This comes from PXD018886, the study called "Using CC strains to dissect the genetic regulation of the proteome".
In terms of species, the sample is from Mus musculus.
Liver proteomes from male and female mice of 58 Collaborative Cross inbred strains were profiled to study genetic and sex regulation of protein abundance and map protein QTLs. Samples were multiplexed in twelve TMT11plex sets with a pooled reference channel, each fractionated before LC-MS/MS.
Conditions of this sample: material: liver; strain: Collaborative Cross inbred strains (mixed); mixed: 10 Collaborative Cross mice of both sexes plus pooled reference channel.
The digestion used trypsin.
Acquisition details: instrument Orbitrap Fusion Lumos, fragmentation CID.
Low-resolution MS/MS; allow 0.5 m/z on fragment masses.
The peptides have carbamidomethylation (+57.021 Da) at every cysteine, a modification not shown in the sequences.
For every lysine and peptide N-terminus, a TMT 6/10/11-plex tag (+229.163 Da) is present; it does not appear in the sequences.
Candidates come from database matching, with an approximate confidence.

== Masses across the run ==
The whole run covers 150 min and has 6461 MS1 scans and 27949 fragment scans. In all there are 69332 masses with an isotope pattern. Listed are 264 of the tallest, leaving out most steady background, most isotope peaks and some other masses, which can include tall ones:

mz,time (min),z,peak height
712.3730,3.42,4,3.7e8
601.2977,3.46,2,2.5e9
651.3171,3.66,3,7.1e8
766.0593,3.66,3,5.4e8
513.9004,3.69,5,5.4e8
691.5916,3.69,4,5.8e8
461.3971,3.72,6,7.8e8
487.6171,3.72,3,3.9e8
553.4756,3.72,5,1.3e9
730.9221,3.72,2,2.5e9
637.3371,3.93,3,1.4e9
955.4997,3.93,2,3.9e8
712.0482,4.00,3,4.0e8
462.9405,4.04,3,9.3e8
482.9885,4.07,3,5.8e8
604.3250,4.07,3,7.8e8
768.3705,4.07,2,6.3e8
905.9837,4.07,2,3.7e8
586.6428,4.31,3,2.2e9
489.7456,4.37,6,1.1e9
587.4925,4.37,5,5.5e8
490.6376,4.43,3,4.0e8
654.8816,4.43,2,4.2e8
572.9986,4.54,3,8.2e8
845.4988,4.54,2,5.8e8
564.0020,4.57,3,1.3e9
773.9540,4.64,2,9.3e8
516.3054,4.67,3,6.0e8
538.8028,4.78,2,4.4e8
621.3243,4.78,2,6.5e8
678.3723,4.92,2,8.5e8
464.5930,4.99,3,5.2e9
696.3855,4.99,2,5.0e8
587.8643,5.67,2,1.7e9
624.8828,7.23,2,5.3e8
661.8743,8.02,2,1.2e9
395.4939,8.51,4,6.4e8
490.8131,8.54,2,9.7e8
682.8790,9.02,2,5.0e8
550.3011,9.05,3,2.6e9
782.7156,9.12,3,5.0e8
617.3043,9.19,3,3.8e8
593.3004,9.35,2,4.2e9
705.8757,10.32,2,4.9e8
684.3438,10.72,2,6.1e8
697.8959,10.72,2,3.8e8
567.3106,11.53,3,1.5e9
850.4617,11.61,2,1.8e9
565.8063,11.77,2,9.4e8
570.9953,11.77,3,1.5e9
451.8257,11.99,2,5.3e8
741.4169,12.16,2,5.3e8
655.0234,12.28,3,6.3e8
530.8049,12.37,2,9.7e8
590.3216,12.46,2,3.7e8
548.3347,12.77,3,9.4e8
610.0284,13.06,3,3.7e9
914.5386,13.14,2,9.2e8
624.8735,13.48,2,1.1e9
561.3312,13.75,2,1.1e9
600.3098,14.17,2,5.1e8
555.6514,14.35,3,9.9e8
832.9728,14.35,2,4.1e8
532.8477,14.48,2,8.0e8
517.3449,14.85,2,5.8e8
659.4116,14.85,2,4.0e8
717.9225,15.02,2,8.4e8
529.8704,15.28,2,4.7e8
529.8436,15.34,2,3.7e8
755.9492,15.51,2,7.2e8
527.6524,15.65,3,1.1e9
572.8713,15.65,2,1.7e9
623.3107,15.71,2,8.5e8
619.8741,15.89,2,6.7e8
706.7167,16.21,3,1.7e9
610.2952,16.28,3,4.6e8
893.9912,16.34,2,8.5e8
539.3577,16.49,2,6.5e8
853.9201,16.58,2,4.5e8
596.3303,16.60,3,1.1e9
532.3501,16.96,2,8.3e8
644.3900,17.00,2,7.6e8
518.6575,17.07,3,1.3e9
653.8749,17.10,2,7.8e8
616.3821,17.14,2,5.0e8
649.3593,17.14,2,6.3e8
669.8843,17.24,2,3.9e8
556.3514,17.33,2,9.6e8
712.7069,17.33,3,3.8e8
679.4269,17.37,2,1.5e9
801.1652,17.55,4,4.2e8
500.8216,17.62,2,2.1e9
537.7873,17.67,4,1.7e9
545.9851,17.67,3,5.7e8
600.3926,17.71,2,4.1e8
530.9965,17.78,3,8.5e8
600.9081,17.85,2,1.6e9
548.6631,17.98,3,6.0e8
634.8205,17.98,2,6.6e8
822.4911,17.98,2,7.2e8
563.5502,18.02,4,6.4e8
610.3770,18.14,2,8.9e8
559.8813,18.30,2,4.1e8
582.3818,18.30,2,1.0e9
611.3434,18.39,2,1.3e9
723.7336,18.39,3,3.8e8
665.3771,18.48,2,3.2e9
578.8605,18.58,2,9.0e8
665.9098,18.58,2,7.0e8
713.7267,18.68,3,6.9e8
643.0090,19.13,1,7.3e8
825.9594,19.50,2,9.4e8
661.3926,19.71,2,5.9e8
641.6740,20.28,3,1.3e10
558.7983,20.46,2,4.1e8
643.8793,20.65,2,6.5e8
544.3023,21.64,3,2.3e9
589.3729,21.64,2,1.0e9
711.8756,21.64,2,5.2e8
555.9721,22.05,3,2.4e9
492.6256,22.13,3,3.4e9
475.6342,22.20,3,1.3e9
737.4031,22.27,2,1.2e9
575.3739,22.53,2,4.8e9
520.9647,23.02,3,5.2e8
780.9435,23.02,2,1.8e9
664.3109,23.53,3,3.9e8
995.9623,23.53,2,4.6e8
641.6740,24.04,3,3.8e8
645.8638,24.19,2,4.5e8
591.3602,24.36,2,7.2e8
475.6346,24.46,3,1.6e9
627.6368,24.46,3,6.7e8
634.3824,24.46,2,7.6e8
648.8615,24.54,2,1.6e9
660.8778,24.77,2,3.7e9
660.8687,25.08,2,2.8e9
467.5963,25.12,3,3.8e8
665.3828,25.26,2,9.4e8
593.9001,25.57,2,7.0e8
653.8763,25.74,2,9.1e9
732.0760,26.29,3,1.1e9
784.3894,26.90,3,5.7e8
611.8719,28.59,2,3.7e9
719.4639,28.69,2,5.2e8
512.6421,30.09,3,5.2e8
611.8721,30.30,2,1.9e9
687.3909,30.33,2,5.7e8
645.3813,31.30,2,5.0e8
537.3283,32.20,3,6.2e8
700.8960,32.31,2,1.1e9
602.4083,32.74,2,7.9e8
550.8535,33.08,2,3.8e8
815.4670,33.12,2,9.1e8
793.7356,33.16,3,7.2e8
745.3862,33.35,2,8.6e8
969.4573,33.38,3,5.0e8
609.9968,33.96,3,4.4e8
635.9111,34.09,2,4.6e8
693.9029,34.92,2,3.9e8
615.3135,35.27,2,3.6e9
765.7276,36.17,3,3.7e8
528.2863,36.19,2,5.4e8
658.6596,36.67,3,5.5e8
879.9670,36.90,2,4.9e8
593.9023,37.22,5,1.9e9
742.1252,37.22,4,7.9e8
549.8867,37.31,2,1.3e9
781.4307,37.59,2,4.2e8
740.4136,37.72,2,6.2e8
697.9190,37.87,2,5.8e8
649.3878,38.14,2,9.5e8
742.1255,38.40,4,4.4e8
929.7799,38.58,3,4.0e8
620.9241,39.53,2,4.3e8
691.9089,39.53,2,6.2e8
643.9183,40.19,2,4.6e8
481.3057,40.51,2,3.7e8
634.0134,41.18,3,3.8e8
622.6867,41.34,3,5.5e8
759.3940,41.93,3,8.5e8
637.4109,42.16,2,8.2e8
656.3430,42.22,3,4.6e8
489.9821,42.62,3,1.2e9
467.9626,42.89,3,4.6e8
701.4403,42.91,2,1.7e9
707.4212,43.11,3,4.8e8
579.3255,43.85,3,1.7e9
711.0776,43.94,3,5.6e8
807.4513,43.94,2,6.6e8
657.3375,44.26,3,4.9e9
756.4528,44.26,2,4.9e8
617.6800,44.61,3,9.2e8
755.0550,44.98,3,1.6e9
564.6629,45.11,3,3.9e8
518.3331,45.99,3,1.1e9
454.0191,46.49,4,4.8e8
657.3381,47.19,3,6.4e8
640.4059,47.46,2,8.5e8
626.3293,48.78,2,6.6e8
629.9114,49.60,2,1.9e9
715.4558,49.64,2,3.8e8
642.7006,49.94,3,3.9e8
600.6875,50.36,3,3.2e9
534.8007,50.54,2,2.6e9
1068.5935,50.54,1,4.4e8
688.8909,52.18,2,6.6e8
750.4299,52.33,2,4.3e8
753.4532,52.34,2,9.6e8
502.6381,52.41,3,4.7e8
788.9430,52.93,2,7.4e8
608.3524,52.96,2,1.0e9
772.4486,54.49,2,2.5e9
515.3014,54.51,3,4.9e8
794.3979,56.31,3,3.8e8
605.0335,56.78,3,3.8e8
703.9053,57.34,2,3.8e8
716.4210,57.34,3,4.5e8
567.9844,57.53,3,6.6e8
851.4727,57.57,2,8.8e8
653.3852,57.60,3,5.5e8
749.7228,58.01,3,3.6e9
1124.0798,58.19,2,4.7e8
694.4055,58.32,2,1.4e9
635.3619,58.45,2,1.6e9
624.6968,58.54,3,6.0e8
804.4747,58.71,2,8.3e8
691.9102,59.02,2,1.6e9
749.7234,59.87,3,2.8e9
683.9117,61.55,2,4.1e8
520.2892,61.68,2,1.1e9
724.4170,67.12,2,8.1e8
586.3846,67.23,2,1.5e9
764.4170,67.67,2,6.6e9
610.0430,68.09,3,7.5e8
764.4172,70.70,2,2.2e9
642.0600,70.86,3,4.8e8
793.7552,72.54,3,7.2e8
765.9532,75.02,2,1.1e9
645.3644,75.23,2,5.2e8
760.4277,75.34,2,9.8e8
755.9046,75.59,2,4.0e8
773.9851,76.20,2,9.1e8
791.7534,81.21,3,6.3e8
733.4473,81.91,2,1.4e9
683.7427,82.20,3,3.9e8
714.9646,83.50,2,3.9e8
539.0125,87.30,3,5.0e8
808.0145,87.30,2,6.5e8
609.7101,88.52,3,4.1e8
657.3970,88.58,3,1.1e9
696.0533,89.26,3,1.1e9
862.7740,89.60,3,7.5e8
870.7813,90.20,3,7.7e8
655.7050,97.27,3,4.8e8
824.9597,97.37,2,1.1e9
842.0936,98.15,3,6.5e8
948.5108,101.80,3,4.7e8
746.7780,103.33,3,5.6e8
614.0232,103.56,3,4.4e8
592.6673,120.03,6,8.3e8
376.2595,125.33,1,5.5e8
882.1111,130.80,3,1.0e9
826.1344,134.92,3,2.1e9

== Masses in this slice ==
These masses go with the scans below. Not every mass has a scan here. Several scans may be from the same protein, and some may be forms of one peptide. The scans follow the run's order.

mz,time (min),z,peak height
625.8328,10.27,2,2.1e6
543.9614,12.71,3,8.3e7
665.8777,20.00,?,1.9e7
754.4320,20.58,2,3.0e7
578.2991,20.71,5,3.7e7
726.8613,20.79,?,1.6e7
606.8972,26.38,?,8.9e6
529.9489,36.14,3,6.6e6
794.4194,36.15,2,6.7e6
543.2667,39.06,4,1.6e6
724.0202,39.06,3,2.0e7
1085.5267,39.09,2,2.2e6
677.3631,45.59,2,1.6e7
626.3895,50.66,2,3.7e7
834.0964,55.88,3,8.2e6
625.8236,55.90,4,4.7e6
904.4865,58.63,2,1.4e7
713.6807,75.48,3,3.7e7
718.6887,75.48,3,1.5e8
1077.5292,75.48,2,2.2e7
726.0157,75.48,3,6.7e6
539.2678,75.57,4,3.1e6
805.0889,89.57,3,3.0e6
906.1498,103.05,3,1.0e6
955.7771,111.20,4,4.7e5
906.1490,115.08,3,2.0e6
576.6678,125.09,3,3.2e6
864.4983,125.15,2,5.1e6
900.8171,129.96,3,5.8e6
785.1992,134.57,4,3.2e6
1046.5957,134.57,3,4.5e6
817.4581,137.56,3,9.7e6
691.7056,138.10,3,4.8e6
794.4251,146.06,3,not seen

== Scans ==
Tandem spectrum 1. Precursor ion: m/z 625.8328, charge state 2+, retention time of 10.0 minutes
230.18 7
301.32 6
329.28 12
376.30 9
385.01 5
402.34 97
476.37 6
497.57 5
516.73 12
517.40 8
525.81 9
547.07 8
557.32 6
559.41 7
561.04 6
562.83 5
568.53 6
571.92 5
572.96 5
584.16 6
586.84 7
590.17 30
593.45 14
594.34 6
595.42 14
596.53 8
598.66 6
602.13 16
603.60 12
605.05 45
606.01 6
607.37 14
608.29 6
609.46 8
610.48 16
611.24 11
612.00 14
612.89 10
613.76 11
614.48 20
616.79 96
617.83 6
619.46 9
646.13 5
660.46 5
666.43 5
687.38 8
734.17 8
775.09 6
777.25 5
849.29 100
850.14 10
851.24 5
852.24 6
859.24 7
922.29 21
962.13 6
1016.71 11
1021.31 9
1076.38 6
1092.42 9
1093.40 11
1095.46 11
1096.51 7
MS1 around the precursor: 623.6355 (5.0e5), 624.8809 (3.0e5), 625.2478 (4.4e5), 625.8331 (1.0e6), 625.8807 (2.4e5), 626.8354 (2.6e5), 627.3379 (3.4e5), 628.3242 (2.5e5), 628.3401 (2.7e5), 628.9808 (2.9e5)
Assigned peaks: 402.34: y4, 646.13: y6, 922.29: y8, 329.28: b1, 476.37: b2, 605.05: b3, 734.17: b4, 849.29: b5, 1076.38: b8, 385.01: y4-NH3, 301.32: a1, 616.79: p-H2O++, 606.01: b3 isotope, 850.14: b5 isotope
Suggested sequence: VFEEDIGGR, probability 0.99

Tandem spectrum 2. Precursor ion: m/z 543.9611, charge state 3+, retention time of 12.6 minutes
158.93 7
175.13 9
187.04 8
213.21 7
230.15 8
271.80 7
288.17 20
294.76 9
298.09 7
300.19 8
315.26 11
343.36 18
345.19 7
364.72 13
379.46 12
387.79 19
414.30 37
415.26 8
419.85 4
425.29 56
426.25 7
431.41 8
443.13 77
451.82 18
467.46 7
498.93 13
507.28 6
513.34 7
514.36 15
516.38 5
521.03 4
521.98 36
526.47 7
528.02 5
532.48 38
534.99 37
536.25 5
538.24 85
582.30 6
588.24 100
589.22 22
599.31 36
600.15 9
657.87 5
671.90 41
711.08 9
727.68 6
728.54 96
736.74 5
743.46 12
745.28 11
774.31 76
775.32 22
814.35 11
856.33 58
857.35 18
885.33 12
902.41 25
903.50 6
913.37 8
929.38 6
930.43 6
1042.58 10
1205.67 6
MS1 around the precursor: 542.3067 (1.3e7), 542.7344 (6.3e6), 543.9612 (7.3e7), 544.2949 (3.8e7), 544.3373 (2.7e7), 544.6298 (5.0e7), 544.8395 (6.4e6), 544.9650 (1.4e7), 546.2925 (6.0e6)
Assigned peaks: 175.13: y1, 288.17: y2, 425.29: y3, 213.21: y3++, 588.24: y4, 294.76: y4++, 774.31: y5, 387.79: y5++, 902.41: y6, 451.82: y6++, 516.38: y7++, 343.36: b1, 414.30: b2, 599.31: b4, 364.72: b5++, 856.33: b6, 1042.58: b7, 521.98: b7++, 1205.67: b8, 671.90: b9++, 728.54: b10++, 885.33: y6-NH3, 507.28: y7-H2O++, 582.30: b4-NH3, 419.85: b6-H2O++, 315.26: a1, 514.36: a3, 538.24: p-H2O+++, 158.93: immonium W, 415.26: b2 isotope, 426.25: y3 isotope, 589.22: y4 isotope, 600.15: b4 isotope, 775.32: y5 isotope, 857.35: b6 isotope, 903.50: y6 isotope
Suggested sequence: IAQGEQWYHLR, probability 0.99

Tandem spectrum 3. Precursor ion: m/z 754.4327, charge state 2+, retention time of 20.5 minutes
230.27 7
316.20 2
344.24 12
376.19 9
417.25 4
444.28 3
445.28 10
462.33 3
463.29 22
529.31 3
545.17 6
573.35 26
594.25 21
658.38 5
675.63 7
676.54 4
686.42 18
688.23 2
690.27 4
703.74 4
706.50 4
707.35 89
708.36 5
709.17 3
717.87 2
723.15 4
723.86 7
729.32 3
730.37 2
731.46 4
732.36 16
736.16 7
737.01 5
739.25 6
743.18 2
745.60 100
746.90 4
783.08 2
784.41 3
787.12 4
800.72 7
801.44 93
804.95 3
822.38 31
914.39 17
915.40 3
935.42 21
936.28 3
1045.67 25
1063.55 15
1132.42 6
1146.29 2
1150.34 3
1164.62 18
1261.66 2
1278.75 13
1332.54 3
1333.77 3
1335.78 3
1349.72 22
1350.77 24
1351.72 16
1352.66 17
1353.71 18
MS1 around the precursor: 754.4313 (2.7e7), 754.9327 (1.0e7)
Assigned peaks: 376.19: y1, 463.29: y2, 594.25: y3, 707.35: y4, 822.38: y5, 935.42: y6, 1063.55: y7, 1164.62: y8, 344.24: b1, 445.28: b2, 573.35: b3, 686.42: b4, 801.44: b5, 914.39: b6, 1045.67: b7, 1132.42: b8, 784.41: b5-NH3, 316.20: a1, 417.25: a2, 545.17: a3, 658.38: a4, 745.60: p-H2O++, 708.36: y4 isotope, 915.40: b6 isotope, 936.28: y6 isotope
Suggested sequence: NTQLDLMSK, probability 0.99

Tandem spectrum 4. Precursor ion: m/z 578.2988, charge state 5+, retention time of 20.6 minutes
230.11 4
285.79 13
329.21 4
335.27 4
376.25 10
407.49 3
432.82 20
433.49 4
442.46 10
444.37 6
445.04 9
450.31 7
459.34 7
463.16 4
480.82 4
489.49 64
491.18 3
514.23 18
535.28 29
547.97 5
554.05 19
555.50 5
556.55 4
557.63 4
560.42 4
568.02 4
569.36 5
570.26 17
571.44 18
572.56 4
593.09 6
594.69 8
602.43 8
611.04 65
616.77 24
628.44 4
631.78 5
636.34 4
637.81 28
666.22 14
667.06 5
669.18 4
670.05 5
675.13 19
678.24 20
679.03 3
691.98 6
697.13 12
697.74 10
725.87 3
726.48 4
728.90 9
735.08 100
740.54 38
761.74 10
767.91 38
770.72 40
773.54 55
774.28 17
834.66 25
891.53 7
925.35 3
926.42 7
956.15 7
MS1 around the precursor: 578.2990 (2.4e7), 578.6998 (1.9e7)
Assigned peaks: 376.25: y6++, 432.82: y7++, 489.49: y8++, 554.05: y9++, 611.04: y10++, 675.13: y11++, 740.54: y18+++, 773.54: y19+++, 329.21: b1, 442.46: b2, 570.26: b3, 285.79: b3++, 678.24: b9++, 735.08: b10++, 770.72: b11++, 834.66: b12++, 891.53: b13++, 956.15: b14++
Suggested sequence: VLQVECHPYLAQNELIAHCHAR, probability 0.99

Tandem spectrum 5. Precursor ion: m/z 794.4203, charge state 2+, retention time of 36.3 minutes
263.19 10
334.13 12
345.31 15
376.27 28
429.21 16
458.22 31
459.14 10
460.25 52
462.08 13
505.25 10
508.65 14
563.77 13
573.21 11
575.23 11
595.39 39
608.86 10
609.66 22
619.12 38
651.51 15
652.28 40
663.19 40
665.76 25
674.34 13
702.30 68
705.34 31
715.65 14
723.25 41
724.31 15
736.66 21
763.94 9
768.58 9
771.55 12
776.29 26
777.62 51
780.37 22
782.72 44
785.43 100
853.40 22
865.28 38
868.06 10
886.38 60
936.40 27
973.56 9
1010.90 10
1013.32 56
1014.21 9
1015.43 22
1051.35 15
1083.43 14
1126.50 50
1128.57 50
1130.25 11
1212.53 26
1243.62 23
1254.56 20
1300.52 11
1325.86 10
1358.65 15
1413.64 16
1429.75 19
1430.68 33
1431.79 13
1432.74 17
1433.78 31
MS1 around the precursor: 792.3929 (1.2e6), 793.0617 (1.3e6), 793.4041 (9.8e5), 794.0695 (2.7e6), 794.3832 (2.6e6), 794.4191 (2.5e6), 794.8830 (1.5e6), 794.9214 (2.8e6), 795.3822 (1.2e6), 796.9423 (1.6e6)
Assigned peaks: 376.27: y1, 505.25: y2, 652.28: y3, 723.25: y4, 886.38: y5, 1015.43: y6, 1128.57: y7, 1243.62: y8, 460.25: b2, 573.21: b3, 702.30: b4, 865.28: b5, 936.40: b6, 1083.43: b7, 1212.53: b8, 674.34: a4, 785.43: p-H2O++, 724.31: y4 isotope
Suggested sequence: DDLEYAFEK, probability 0.99

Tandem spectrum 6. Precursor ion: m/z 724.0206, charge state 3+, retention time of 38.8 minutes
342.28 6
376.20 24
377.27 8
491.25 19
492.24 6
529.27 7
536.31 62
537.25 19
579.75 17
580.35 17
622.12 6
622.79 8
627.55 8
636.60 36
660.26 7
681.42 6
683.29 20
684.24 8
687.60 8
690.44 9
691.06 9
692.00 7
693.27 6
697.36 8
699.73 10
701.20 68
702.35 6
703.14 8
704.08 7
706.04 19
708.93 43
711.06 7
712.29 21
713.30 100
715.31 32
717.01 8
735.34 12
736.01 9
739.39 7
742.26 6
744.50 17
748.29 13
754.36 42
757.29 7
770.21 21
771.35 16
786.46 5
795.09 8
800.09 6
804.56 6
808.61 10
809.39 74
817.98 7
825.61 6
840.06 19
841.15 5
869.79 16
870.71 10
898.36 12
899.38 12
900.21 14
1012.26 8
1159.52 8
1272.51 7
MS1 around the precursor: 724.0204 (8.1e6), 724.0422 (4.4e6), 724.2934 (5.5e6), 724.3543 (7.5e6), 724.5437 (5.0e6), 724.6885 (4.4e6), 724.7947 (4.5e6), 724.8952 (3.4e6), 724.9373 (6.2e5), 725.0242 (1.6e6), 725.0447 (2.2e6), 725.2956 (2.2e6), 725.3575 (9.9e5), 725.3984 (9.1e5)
Assigned peaks: 376.20: y1, 536.31: y2, 683.29: y3, 342.28: y3++, 770.21: y4, 899.38: y5, 1159.52: y7, 580.35: y7++, 681.42: y9++, 809.39: b5, 579.75: b8++, 636.60: b9++, 701.20: b10++, 744.50: b11++, 817.98: b12++, 898.36: b13++, 735.34: b11-H2O++, 377.27: y1 isotope, 537.25: y2 isotope, 684.24: y3 isotope
Suggested sequence: ISSEYSDM[+15.9949]IESFCK, probability 0.99

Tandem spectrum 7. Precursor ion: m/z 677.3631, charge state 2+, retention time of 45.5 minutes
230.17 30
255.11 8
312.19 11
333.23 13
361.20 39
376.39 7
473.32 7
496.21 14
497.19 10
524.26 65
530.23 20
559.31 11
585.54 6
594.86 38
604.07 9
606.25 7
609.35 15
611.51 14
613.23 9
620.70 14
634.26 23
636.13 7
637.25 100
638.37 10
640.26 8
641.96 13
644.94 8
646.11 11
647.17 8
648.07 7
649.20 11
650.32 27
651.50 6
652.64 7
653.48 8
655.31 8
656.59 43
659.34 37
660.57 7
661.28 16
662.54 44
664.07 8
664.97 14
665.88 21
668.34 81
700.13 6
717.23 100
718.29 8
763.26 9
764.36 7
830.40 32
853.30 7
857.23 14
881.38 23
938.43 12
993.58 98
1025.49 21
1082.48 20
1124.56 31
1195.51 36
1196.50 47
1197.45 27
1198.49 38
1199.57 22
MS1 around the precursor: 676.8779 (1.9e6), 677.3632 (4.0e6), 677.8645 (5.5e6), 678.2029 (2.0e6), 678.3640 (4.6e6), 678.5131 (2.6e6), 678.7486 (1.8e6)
Assigned peaks: 473.32: y5, 717.23: y7, 830.40: y8, 993.58: y9, 361.20: b1, 524.26: b2, 637.25: b3, 881.38: b5, 938.43: b6, 1025.49: b7, 1082.48: b8, 255.11: y2-NH3, 312.19: y3-NH3, 333.23: a1, 496.21: a2, 609.35: a3, 668.34: p-H2O++, 638.37: b3 isotope, 718.29: y7 isotope
Suggested sequence: MYLPFGSGPR, probability 0.99

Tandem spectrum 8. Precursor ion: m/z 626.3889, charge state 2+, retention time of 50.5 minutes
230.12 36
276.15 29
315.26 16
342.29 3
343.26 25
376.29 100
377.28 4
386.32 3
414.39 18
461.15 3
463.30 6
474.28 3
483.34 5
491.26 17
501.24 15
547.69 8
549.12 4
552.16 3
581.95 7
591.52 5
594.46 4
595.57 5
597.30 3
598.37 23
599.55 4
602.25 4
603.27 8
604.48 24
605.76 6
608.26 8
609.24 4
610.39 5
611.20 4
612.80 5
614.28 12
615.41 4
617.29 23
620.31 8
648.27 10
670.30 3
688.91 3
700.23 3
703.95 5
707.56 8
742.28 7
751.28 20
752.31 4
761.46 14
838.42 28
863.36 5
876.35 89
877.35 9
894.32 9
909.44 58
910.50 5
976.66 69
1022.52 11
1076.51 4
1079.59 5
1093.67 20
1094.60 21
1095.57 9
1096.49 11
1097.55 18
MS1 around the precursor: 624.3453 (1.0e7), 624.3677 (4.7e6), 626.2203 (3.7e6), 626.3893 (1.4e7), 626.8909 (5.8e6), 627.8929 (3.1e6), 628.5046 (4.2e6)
Assigned peaks: 376.29: y1, 491.26: y2, 604.48: y3, 751.28: y4, 838.42: y5, 909.44: y6, 343.26: b1, 414.39: b2, 501.24: b3, 648.27: b4, 761.46: b5, 876.35: b6, 474.28: y2-NH3, 483.34: b3-H2O, 315.26: a1, 386.32: a2, 620.31: a4, 617.29: p-H2O++, 377.28: y1 isotope, 752.31: y4 isotope, 877.35: b6 isotope, 910.50: y6 isotope
Suggested sequence: IASFLDK, probability 0.99

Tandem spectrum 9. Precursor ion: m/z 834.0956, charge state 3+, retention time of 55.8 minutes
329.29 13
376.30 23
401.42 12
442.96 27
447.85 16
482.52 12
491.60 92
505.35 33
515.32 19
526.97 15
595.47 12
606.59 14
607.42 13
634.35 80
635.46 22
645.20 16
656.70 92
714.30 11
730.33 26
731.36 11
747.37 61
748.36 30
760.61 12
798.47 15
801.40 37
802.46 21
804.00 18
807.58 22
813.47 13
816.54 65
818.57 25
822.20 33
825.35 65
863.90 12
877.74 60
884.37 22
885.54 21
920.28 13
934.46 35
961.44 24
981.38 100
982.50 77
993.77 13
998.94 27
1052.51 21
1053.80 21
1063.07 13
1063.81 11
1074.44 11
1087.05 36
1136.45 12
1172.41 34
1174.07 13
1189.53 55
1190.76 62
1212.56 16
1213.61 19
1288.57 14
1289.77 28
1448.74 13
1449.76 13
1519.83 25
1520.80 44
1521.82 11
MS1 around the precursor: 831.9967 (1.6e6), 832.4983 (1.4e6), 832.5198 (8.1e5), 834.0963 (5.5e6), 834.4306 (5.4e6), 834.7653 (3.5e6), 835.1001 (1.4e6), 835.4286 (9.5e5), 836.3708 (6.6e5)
Assigned peaks: 376.30: y1, 505.35: y2, 634.35: y3, 747.37: y4, 884.37: y5, 442.96: y5++, 981.38: y6, 1052.51: y7, 526.97: y7++, 1212.56: y8, 656.70: y9++, 714.30: y10++, 993.77: y15++, 329.29: b1, 515.32: b2, 730.33: b4, 801.40: b5, 961.44: b6, 1074.44: b7, 1189.53: b8, 595.47: b8++, 1288.57: b9, 1448.74: b10, 760.61: b11++, 877.74: b13++, 934.46: b14++, 998.94: b15++, 1063.07: b16++, 635.46: y3 isotope, 731.36: b4 isotope, 748.36: y4 isotope, 802.46: b5 isotope, 982.50: y6 isotope, 1449.76: b10 isotope
Suggested sequence: VWSQACLDVCAPHLEEK, probability 0.99

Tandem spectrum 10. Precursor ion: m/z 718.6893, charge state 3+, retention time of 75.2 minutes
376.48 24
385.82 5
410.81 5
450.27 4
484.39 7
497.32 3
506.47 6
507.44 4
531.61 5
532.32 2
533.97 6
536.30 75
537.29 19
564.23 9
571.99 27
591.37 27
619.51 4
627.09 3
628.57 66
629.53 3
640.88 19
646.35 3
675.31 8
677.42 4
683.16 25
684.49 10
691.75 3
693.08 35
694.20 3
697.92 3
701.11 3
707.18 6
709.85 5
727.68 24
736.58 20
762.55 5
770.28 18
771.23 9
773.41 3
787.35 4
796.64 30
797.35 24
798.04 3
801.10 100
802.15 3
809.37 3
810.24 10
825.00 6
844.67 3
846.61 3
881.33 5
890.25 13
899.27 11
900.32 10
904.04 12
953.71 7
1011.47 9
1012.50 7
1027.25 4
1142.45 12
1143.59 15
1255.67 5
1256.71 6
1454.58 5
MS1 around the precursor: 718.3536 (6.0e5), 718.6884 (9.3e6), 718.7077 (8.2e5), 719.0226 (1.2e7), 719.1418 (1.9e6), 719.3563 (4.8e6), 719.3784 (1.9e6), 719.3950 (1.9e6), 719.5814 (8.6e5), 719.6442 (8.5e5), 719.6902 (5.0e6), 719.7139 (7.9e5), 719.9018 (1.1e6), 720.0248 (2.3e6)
Relative to scan 6, the neutral mass is about 15.99 Da lighter. Recurring here: that scan's b5, y1, y2, y3, y4 and y5. Moved by the same mass, divided by the ion's charge: that scan's b8++ to 571.99, b9++ to 628.57, b10++ to 693.08, b11++ to 736.58, b13++ to 890.25.
Assigned peaks: 376.48: y1, 536.30: y2, 683.16: y3, 770.28: y4, 385.82: y4++, 899.27: y5, 450.27: y5++, 1143.59: y7, 646.35: b4, 809.37: b5, 1011.47: b7, 1142.45: b8, 571.99: b8++, 1255.67: b9, 628.57: b9++, 693.08: b10++, 736.58: b11++, 890.25: b13++, 497.32: b7-H2O++, 801.10: b12-H2O++, 810.24: b12++ or y11-H2O++, 537.29: y2 isotope, 771.23: y4 isotope
Suggested sequence: ISSEYSDMIESFCK, probability 0.99

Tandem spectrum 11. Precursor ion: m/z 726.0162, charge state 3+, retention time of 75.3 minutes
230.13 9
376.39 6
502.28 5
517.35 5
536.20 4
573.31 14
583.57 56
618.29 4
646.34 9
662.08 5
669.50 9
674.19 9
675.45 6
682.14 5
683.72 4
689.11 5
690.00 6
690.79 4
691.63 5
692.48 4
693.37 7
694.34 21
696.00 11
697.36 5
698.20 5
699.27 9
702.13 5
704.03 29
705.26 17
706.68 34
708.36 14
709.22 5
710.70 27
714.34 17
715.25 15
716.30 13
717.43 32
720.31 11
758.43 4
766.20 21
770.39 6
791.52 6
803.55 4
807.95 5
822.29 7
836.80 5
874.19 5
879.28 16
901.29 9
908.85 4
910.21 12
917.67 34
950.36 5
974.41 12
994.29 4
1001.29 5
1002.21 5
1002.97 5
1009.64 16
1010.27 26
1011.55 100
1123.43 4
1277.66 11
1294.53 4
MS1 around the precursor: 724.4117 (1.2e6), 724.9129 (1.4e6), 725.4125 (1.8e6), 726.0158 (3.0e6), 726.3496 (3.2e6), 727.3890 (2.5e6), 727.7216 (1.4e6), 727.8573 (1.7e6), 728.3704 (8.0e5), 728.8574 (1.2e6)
Relative to scan 10, this peptide measures about 21.98 Da heavier. Shared peaks include scan 10's b4, b7, y1, y2 and y4. Shifted by that mass, divided by the ion's charge: scan 10's b10++ to 704.03, b13++ to 901.29.
Assigned peaks: 376.39: y1, 536.20: y2, 770.39: y4, 583.57: y7++, 766.20: y10++, 874.19: y12++, 917.67: y13++, 517.35: b3, 646.34: b4, 1011.55: b7, 704.03: b10++, 901.29: b13++, 791.52: b5-H2O, 720.31: p-H2O+++
Suggested sequence: ISSEYSDMIESFCK with a sodium ion in place of a proton (+21.982 Da) (unlocalised), probability 0.90

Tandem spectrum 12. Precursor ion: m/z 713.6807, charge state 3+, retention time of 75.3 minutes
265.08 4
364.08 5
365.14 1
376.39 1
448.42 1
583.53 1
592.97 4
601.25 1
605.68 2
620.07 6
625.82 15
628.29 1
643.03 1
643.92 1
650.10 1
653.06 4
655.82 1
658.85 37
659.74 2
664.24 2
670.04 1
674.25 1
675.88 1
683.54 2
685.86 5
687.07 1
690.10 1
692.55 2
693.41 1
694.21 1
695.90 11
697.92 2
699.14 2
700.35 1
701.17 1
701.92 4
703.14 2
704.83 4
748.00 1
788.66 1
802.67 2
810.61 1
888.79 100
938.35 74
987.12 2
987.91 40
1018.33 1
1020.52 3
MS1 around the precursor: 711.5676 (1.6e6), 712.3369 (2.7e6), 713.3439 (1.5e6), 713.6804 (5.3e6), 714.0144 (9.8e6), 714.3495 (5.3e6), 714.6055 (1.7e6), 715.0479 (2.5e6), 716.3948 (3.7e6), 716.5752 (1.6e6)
Assigned peaks: none
Suggested sequence: unassigned

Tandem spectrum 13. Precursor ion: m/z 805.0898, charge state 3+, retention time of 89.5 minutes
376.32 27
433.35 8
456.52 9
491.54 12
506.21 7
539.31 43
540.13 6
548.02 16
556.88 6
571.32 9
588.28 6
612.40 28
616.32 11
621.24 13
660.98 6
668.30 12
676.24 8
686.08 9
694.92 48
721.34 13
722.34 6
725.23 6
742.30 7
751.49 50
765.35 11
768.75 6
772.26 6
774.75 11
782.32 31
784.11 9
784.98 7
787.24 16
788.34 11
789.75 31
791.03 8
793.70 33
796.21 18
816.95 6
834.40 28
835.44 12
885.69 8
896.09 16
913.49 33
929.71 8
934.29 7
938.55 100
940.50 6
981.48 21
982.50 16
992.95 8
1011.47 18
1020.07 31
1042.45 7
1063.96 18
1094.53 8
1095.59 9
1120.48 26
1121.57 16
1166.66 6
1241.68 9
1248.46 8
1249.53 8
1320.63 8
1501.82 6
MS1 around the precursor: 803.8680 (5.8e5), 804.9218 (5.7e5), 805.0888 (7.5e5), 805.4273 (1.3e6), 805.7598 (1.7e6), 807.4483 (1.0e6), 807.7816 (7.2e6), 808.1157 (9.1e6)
Assigned peaks: 588.28: y4, 934.29: y6, 1120.48: y8, 1248.46: y9, 721.34: b5, 834.40: b6, 981.48: b7, 1094.53: b8, 676.24: b11++, 913.49: b14++, 571.32: y4-NH3, 1063.96: y17++ or b16++, 722.34: b5 isotope, 835.44: b6 isotope, 982.50: b7 isotope, 1121.57: y8 isotope
Suggested sequence: GLTYGIFIAQGEQW[+31.9898]YHLR, probability 0.85

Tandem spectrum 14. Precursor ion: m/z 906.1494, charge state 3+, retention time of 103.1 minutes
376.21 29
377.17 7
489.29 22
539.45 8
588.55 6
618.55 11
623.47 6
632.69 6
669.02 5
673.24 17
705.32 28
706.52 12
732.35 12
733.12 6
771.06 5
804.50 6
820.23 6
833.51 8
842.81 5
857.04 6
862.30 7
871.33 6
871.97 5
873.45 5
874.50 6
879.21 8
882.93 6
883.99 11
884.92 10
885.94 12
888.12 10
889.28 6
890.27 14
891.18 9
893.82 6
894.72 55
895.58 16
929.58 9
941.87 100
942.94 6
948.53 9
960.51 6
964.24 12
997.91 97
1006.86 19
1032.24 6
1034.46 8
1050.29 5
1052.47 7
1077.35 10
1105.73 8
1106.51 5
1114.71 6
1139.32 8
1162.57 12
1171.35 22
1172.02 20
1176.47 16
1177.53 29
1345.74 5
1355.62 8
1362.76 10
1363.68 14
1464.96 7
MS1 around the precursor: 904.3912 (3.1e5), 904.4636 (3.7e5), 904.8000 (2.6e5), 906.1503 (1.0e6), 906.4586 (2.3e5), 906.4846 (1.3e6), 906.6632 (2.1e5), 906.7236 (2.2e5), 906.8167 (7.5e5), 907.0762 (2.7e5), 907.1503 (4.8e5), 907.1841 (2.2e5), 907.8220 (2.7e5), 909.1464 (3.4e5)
Assigned peaks: 376.21: y1, 489.29: y2, 705.32: y4, 804.50: y5, 1052.47: y7, 771.06: y12++, 964.24: b7, 1077.35: b8, 539.45: b8++, 1176.47: b9, 1362.76: b11, 732.35: b12++, 1006.86: b17++, 1114.71: b19++, 1171.35: b20++, 1034.46: y7-H2O, 623.47: b10-H2O++, 1345.74: b11-NH3, 997.91: b17-H2O++, 1105.73: b19-H2O++, 941.87: y15-H2O++ or y15-NH3++, 377.17: y1 isotope, 706.52: y4 isotope
Suggested sequence: MLGGNDFLVSVTNSM[+15.9949]TVSELK, probability 0.99

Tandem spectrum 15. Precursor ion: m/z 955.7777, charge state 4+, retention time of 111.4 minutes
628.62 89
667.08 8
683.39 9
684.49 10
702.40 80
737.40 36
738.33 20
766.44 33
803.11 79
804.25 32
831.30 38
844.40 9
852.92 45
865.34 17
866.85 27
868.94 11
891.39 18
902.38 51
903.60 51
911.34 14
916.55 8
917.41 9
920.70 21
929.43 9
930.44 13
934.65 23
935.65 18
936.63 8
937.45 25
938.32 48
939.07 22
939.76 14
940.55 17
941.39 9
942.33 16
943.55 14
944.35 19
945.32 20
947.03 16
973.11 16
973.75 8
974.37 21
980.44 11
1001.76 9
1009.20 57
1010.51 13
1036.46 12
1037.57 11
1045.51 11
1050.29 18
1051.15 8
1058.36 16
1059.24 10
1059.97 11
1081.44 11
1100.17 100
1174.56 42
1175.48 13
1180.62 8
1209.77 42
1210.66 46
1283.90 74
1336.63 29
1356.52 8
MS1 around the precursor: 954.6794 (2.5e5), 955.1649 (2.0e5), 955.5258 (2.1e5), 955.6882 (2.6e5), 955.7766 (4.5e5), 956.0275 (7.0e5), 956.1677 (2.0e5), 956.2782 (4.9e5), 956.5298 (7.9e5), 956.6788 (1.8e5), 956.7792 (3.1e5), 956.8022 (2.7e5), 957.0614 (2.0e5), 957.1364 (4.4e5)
Assigned peaks: 683.39: y4, 628.62: y10++, 803.11: y13++, 974.37: y17++, 1336.63: y26++, 831.30: b15++, 902.38: b17++, 937.45: b18++, 973.11: b19++, 1174.56: b23++, 1209.77: b24++, 916.55: y6-NH3, 737.40: y12++ or a5
Suggested sequence: AAQHQANQAAVAAQAAAAAATVMAFPPGALHPLPK, probability 0.90

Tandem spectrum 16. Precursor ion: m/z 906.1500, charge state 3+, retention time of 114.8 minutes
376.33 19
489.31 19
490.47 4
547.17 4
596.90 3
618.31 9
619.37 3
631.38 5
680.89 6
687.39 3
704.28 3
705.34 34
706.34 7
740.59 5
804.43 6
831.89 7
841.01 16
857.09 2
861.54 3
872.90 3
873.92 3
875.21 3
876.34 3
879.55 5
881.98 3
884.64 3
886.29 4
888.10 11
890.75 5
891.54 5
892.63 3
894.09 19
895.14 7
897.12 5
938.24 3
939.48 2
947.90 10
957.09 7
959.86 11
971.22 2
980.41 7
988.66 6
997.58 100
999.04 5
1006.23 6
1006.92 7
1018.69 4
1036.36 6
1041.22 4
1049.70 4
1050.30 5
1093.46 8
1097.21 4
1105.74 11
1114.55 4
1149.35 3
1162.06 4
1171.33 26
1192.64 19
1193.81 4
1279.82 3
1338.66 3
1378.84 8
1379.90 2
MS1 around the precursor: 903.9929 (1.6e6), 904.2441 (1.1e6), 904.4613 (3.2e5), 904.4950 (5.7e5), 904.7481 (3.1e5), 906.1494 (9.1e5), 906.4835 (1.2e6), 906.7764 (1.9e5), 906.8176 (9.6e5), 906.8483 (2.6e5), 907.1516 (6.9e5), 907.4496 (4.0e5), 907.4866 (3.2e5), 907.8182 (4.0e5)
The same precursor as scan 14, but 12 min later. A modification may sit on another residue here, which would move the fragments between the two sites. The peaks in common include scan 14's b20++, y1, y2, y4 and y5.
Assigned peaks: 376.33: y1, 489.31: y2, 618.31: y3, 705.34: y4, 804.43: y5, 1338.66: y10, 547.17: b3, 980.41: b7, 1093.46: b8, 1192.64: b9, 1378.84: b11, 841.01: b14++, 957.09: b16++, 1171.33: b20++, 687.39: y4-H2O, 831.89: b14-H2O++, 947.90: b16-H2O++, 997.58: b17-H2O++, 1105.74: b19-H2O++ or y19-NH3++, 490.47: y2 isotope, 706.34: y4 isotope, 1193.81: b9 isotope, 1379.90: b11 isotope
Suggested sequence: M[+15.9949]LGGNDFLVSVTNSMTVSELK, probability 0.99

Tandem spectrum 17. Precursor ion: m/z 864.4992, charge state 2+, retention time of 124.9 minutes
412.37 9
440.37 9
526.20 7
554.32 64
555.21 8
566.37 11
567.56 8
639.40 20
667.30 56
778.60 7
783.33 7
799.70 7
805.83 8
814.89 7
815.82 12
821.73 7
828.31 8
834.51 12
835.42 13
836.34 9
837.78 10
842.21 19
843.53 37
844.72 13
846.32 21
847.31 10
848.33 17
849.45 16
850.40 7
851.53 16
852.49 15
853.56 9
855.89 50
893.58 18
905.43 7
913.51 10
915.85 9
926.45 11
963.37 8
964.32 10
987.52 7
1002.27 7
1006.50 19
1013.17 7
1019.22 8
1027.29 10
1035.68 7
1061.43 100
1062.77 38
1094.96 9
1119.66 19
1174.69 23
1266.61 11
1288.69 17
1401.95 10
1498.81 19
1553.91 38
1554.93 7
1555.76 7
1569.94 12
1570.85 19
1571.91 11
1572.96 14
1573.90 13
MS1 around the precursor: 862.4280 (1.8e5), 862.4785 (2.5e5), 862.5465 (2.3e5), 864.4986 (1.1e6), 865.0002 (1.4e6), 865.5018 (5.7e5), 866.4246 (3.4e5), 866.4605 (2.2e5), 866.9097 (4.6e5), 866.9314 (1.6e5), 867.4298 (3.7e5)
Assigned peaks: 835.42: y7, 964.32: y8, 1061.43: y9, 1174.69: y10, 1288.69: y11, 1401.95: y12, 440.37: b2, 554.32: b3, 667.30: b4, 893.58: b6, 1006.50: b7, 1119.66: b8, 1266.61: b9, 1553.91: b12, 412.37: a2, 526.20: a3, 639.40: a4, 855.89: p-H2O++, 555.21: b3 isotope, 836.34: y7 isotope, 1554.93: b12 isotope
Suggested sequence: PLNIPELLFATDR, probability 0.99

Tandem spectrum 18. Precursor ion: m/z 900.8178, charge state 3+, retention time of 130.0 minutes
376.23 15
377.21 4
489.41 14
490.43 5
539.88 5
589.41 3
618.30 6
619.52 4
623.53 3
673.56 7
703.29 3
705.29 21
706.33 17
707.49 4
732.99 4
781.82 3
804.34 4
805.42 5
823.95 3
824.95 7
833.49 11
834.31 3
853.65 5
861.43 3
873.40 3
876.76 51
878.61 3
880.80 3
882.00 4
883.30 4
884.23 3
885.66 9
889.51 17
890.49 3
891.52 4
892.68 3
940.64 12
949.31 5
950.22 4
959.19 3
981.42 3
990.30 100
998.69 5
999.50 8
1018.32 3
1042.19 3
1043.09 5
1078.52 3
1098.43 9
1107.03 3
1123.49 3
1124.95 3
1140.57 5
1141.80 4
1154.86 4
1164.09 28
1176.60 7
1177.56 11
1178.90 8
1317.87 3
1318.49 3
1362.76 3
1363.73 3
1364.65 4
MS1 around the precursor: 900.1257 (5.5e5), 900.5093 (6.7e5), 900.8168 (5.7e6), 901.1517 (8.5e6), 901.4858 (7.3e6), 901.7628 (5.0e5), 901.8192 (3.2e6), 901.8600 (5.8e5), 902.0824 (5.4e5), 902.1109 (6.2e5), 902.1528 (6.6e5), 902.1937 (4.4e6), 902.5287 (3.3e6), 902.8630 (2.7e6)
Compared with scan 14, this peptide measures about 15.99 Da lighter. Recurring here: scan 14's b9, b11, y1, y2, y4 and y5.
Assigned peaks: 376.23: y1, 489.41: y2, 618.30: y3, 705.29: y4, 804.34: y5, 1123.49: y8, 1176.60: b9, 1362.76: b11, 889.51: b15-H2O++, 377.21: y1 isotope, 490.43: y2 isotope
Suggested sequence: MLGGNDFLVSVTNSMTVSELK, probability 0.90

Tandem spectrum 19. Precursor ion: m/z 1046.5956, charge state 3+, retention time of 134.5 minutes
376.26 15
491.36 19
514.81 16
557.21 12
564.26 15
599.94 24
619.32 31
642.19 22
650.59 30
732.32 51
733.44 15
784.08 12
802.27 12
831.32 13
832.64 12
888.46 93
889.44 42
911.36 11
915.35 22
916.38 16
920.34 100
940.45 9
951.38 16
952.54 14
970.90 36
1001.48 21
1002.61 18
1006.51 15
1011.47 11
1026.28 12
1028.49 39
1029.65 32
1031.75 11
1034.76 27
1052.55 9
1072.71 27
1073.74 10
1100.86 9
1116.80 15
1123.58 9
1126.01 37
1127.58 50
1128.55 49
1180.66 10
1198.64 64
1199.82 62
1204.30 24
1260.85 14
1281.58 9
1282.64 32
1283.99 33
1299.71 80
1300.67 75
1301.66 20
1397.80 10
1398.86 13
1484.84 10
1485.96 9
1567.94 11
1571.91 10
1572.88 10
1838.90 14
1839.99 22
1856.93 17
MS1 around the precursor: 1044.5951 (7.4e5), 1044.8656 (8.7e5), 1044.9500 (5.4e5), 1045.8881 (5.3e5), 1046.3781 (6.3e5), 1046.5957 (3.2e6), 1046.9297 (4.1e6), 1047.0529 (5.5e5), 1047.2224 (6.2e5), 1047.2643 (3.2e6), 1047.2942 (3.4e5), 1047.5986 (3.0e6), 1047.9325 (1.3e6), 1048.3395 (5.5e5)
Assigned peaks: 376.26: y1, 491.36: y2, 619.32: y3, 732.32: y4, 831.32: y5, 888.46: y6, 1001.48: y7, 1072.71: y8, 1282.64: y10, 1397.80: y11, 1484.84: y12, 1571.91: y13, 920.34: y16++, 970.90: y17++, 1006.51: y18++, 802.27: b5, 915.35: b6, 1028.49: b7, 514.81: b7++, 1127.58: b8, 564.26: b8++, 1198.64: b9, 599.94: b9++, 1299.71: b10, 784.08: b13++, 1126.01: b20++, 1011.47: b7-NH3, 1180.66: b9-H2O, 1116.80: b20-H2O++, 1838.90: y16 or b16-NH3, 733.44: y4 isotope, 889.44: y6 isotope, 916.38: b6 isotope, 1073.74: y8 isotope, 1300.67: b10 isotope, 1485.96: y12 isotope, 1572.88: y13 isotope
Suggested sequence: ESLDQIIVATPGLSSDPIALGVLQDK, probability 0.99

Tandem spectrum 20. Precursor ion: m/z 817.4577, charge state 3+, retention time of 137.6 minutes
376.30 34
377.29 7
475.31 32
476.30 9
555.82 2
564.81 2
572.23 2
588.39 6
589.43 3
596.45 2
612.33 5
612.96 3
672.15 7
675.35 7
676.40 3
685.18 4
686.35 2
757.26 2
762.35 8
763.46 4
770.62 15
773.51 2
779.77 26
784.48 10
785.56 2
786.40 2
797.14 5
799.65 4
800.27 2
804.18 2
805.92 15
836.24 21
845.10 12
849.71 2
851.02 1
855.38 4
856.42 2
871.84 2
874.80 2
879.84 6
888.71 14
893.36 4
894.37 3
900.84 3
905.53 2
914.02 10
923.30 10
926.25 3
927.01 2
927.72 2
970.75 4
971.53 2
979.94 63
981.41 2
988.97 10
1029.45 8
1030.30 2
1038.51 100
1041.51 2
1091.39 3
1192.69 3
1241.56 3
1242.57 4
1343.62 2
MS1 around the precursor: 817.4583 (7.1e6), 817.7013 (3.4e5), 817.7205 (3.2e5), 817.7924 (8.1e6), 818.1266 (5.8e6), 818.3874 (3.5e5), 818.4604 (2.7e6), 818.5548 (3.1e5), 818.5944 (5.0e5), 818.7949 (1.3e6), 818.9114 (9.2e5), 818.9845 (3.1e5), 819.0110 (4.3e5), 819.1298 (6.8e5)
Assigned peaks: 376.30: y1, 475.31: y2, 588.39: y3, 675.35: y4, 762.35: y5, 893.36: y6, 572.23: b3, 784.48: b5, 855.38: b6, 1041.51: b8, 564.81: b9++, 1241.56: b10, 779.77: b13++, 845.10: b14++, 888.71: b15++, 988.97: b17++, 1038.51: b18++, 612.33: b10-H2O++, 770.62: b13-H2O++, 979.94: b17-H2O++, 1029.45: b18-H2O++ or b18-NH3++, 377.29: y1 isotope, 476.30: y2 isotope, 589.43: y3 isotope, 676.40: y4 isotope, 763.46: y5 isotope, 785.56: b5 isotope, 856.42: b6 isotope
Suggested sequence: NDLLVAADSITNTMSSLVK, probability 0.99

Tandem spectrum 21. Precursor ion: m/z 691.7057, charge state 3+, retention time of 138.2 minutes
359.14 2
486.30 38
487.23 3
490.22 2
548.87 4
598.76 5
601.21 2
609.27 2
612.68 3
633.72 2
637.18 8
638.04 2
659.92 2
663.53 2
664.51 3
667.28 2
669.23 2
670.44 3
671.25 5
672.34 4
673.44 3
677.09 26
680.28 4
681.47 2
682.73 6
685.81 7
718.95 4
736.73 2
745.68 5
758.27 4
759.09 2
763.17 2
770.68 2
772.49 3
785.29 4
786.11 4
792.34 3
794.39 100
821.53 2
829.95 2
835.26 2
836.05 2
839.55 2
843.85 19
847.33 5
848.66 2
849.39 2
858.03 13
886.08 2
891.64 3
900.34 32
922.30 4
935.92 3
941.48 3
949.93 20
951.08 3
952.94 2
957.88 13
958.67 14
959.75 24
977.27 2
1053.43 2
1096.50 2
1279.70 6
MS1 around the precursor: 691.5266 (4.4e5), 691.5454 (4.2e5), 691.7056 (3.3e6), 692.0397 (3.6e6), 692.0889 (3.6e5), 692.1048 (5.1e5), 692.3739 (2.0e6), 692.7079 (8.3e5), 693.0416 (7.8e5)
Assigned peaks: none
Suggested sequence: unassigned

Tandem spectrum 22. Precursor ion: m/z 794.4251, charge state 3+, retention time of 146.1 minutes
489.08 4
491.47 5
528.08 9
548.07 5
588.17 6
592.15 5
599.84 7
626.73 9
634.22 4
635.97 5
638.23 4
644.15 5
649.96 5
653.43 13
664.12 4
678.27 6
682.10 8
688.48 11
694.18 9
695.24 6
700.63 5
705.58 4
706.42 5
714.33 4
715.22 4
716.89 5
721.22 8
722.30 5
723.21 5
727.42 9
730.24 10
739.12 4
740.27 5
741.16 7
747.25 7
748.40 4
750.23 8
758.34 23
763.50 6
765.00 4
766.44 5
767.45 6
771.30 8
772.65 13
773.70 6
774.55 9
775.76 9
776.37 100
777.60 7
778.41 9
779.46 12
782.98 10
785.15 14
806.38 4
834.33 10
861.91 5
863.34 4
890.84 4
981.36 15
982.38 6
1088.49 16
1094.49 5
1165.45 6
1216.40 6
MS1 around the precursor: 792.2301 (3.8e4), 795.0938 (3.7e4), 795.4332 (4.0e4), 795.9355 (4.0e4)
Relative to scan 13, the neutral mass is about 31.99 Da lighter. Shared peaks include scan 13's b5, b6, b7, b8 and y4. Moved by the same mass: scan 13's y8 to 1088.49, y9 to 1216.40.
Assigned peaks: 588.17: y4, 1088.49: y8, 1216.40: y9, 644.15: y10++, 774.55: y12++, 664.12: b4, 721.22: b5, 834.33: b6, 981.36: b7, 1094.49: b8, 1165.45: b9, 982.38: b7 isotope
Suggested sequence: GLTYGIFIAQGEQWYHLR, probability 0.99

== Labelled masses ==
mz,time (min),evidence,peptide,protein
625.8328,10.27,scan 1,VFEEDIGGR,Gpd1
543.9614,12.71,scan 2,IAQGEQWYHLR,Cyp27a1
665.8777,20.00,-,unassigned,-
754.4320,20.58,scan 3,NTQLDLMSK,Agk
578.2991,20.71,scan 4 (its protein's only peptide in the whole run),VLQVECHPYLAQNELIAHCHAR,Akr1a1 (rests on one peptide)
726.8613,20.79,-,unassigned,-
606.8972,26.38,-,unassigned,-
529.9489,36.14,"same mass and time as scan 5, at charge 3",DDLEYAFEK,Ugt2b1
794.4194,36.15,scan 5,DDLEYAFEK,Ugt2b1
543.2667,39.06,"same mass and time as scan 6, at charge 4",ISSEYSDM[+15.9949]IESFCK,Ugt2b1
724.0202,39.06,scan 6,ISSEYSDM[+15.9949]IESFCK,Ugt2b1
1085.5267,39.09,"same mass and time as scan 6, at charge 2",ISSEYSDM[+15.9949]IESFCK,Ugt2b1
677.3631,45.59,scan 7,MYLPFGSGPR,Cyp3a13
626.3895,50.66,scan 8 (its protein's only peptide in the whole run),IASFLDK,Sult1b1 (rests on one peptide)
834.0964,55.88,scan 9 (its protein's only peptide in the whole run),VWSQACLDVCAPHLEEK,Xylb (rests on one peptide)
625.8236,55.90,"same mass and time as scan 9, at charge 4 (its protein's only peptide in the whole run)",VWSQACLDVCAPHLEEK,Xylb (rests on one peptide)
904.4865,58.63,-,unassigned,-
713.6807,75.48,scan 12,unassigned,-
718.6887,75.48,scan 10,ISSEYSDMIESFCK,Ugt2b1
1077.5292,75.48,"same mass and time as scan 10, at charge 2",ISSEYSDMIESFCK,Ugt2b1
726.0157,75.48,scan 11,"ISSEYSDMIESFCK and a sodium ion in place of a proton (+21.982 Da), position not fixed by the fragments",Ugt2b1
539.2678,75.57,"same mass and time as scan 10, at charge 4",ISSEYSDMIESFCK,Ugt2b1
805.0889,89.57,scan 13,GLTYGIFIAQGEQW[+31.9898]YHLR,Cyp27a1
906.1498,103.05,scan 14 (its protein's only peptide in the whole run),MLGGNDFLVSVTNSM[+15.9949]TVSELK,Isg15 (rests on one peptide)
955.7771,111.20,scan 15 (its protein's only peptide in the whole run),AAQHQANQAAVAAQAAAAAATVMAFPPGALHPLPK,Mbnl2 (rests on one peptide)
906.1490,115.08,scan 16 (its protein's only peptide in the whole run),M[+15.9949]LGGNDFLVSVTNSMTVSELK,Isg15 (rests on one peptide)
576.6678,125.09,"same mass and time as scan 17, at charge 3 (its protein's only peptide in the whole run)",PLNIPELLFATDR,Scfd2 (rests on one peptide)
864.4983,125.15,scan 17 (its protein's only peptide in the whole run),PLNIPELLFATDR,Scfd2 (rests on one peptide)
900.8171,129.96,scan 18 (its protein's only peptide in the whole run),MLGGNDFLVSVTNSMTVSELK,Isg15 (rests on one peptide)
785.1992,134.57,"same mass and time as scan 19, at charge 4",ESLDQIIVATPGLSSDPIALGVLQDK,Ubl7
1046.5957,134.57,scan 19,ESLDQIIVATPGLSSDPIALGVLQDK,Ubl7
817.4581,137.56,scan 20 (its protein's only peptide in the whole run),NDLLVAADSITNTMSSLVK,Dtnb (rests on one peptide)
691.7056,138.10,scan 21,unassigned,-
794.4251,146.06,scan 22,GLTYGIFIAQGEQWYHLR,Cyp27a1

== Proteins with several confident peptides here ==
- Scans 2, 13 and 22: 2 peptides of Sterol 26-hydroxylase, mitochondrial (Cyp27a1, Q9DBG1). These scans cover residues 143-160 of its 533 residues.
- Scans 5, 6, 10 and 11: 2 peptides of UDP-glucuronosyltransferase (Ugt2b1, Q8R084). These scans cover residues 84-92 and 116-129 of its 529 residues.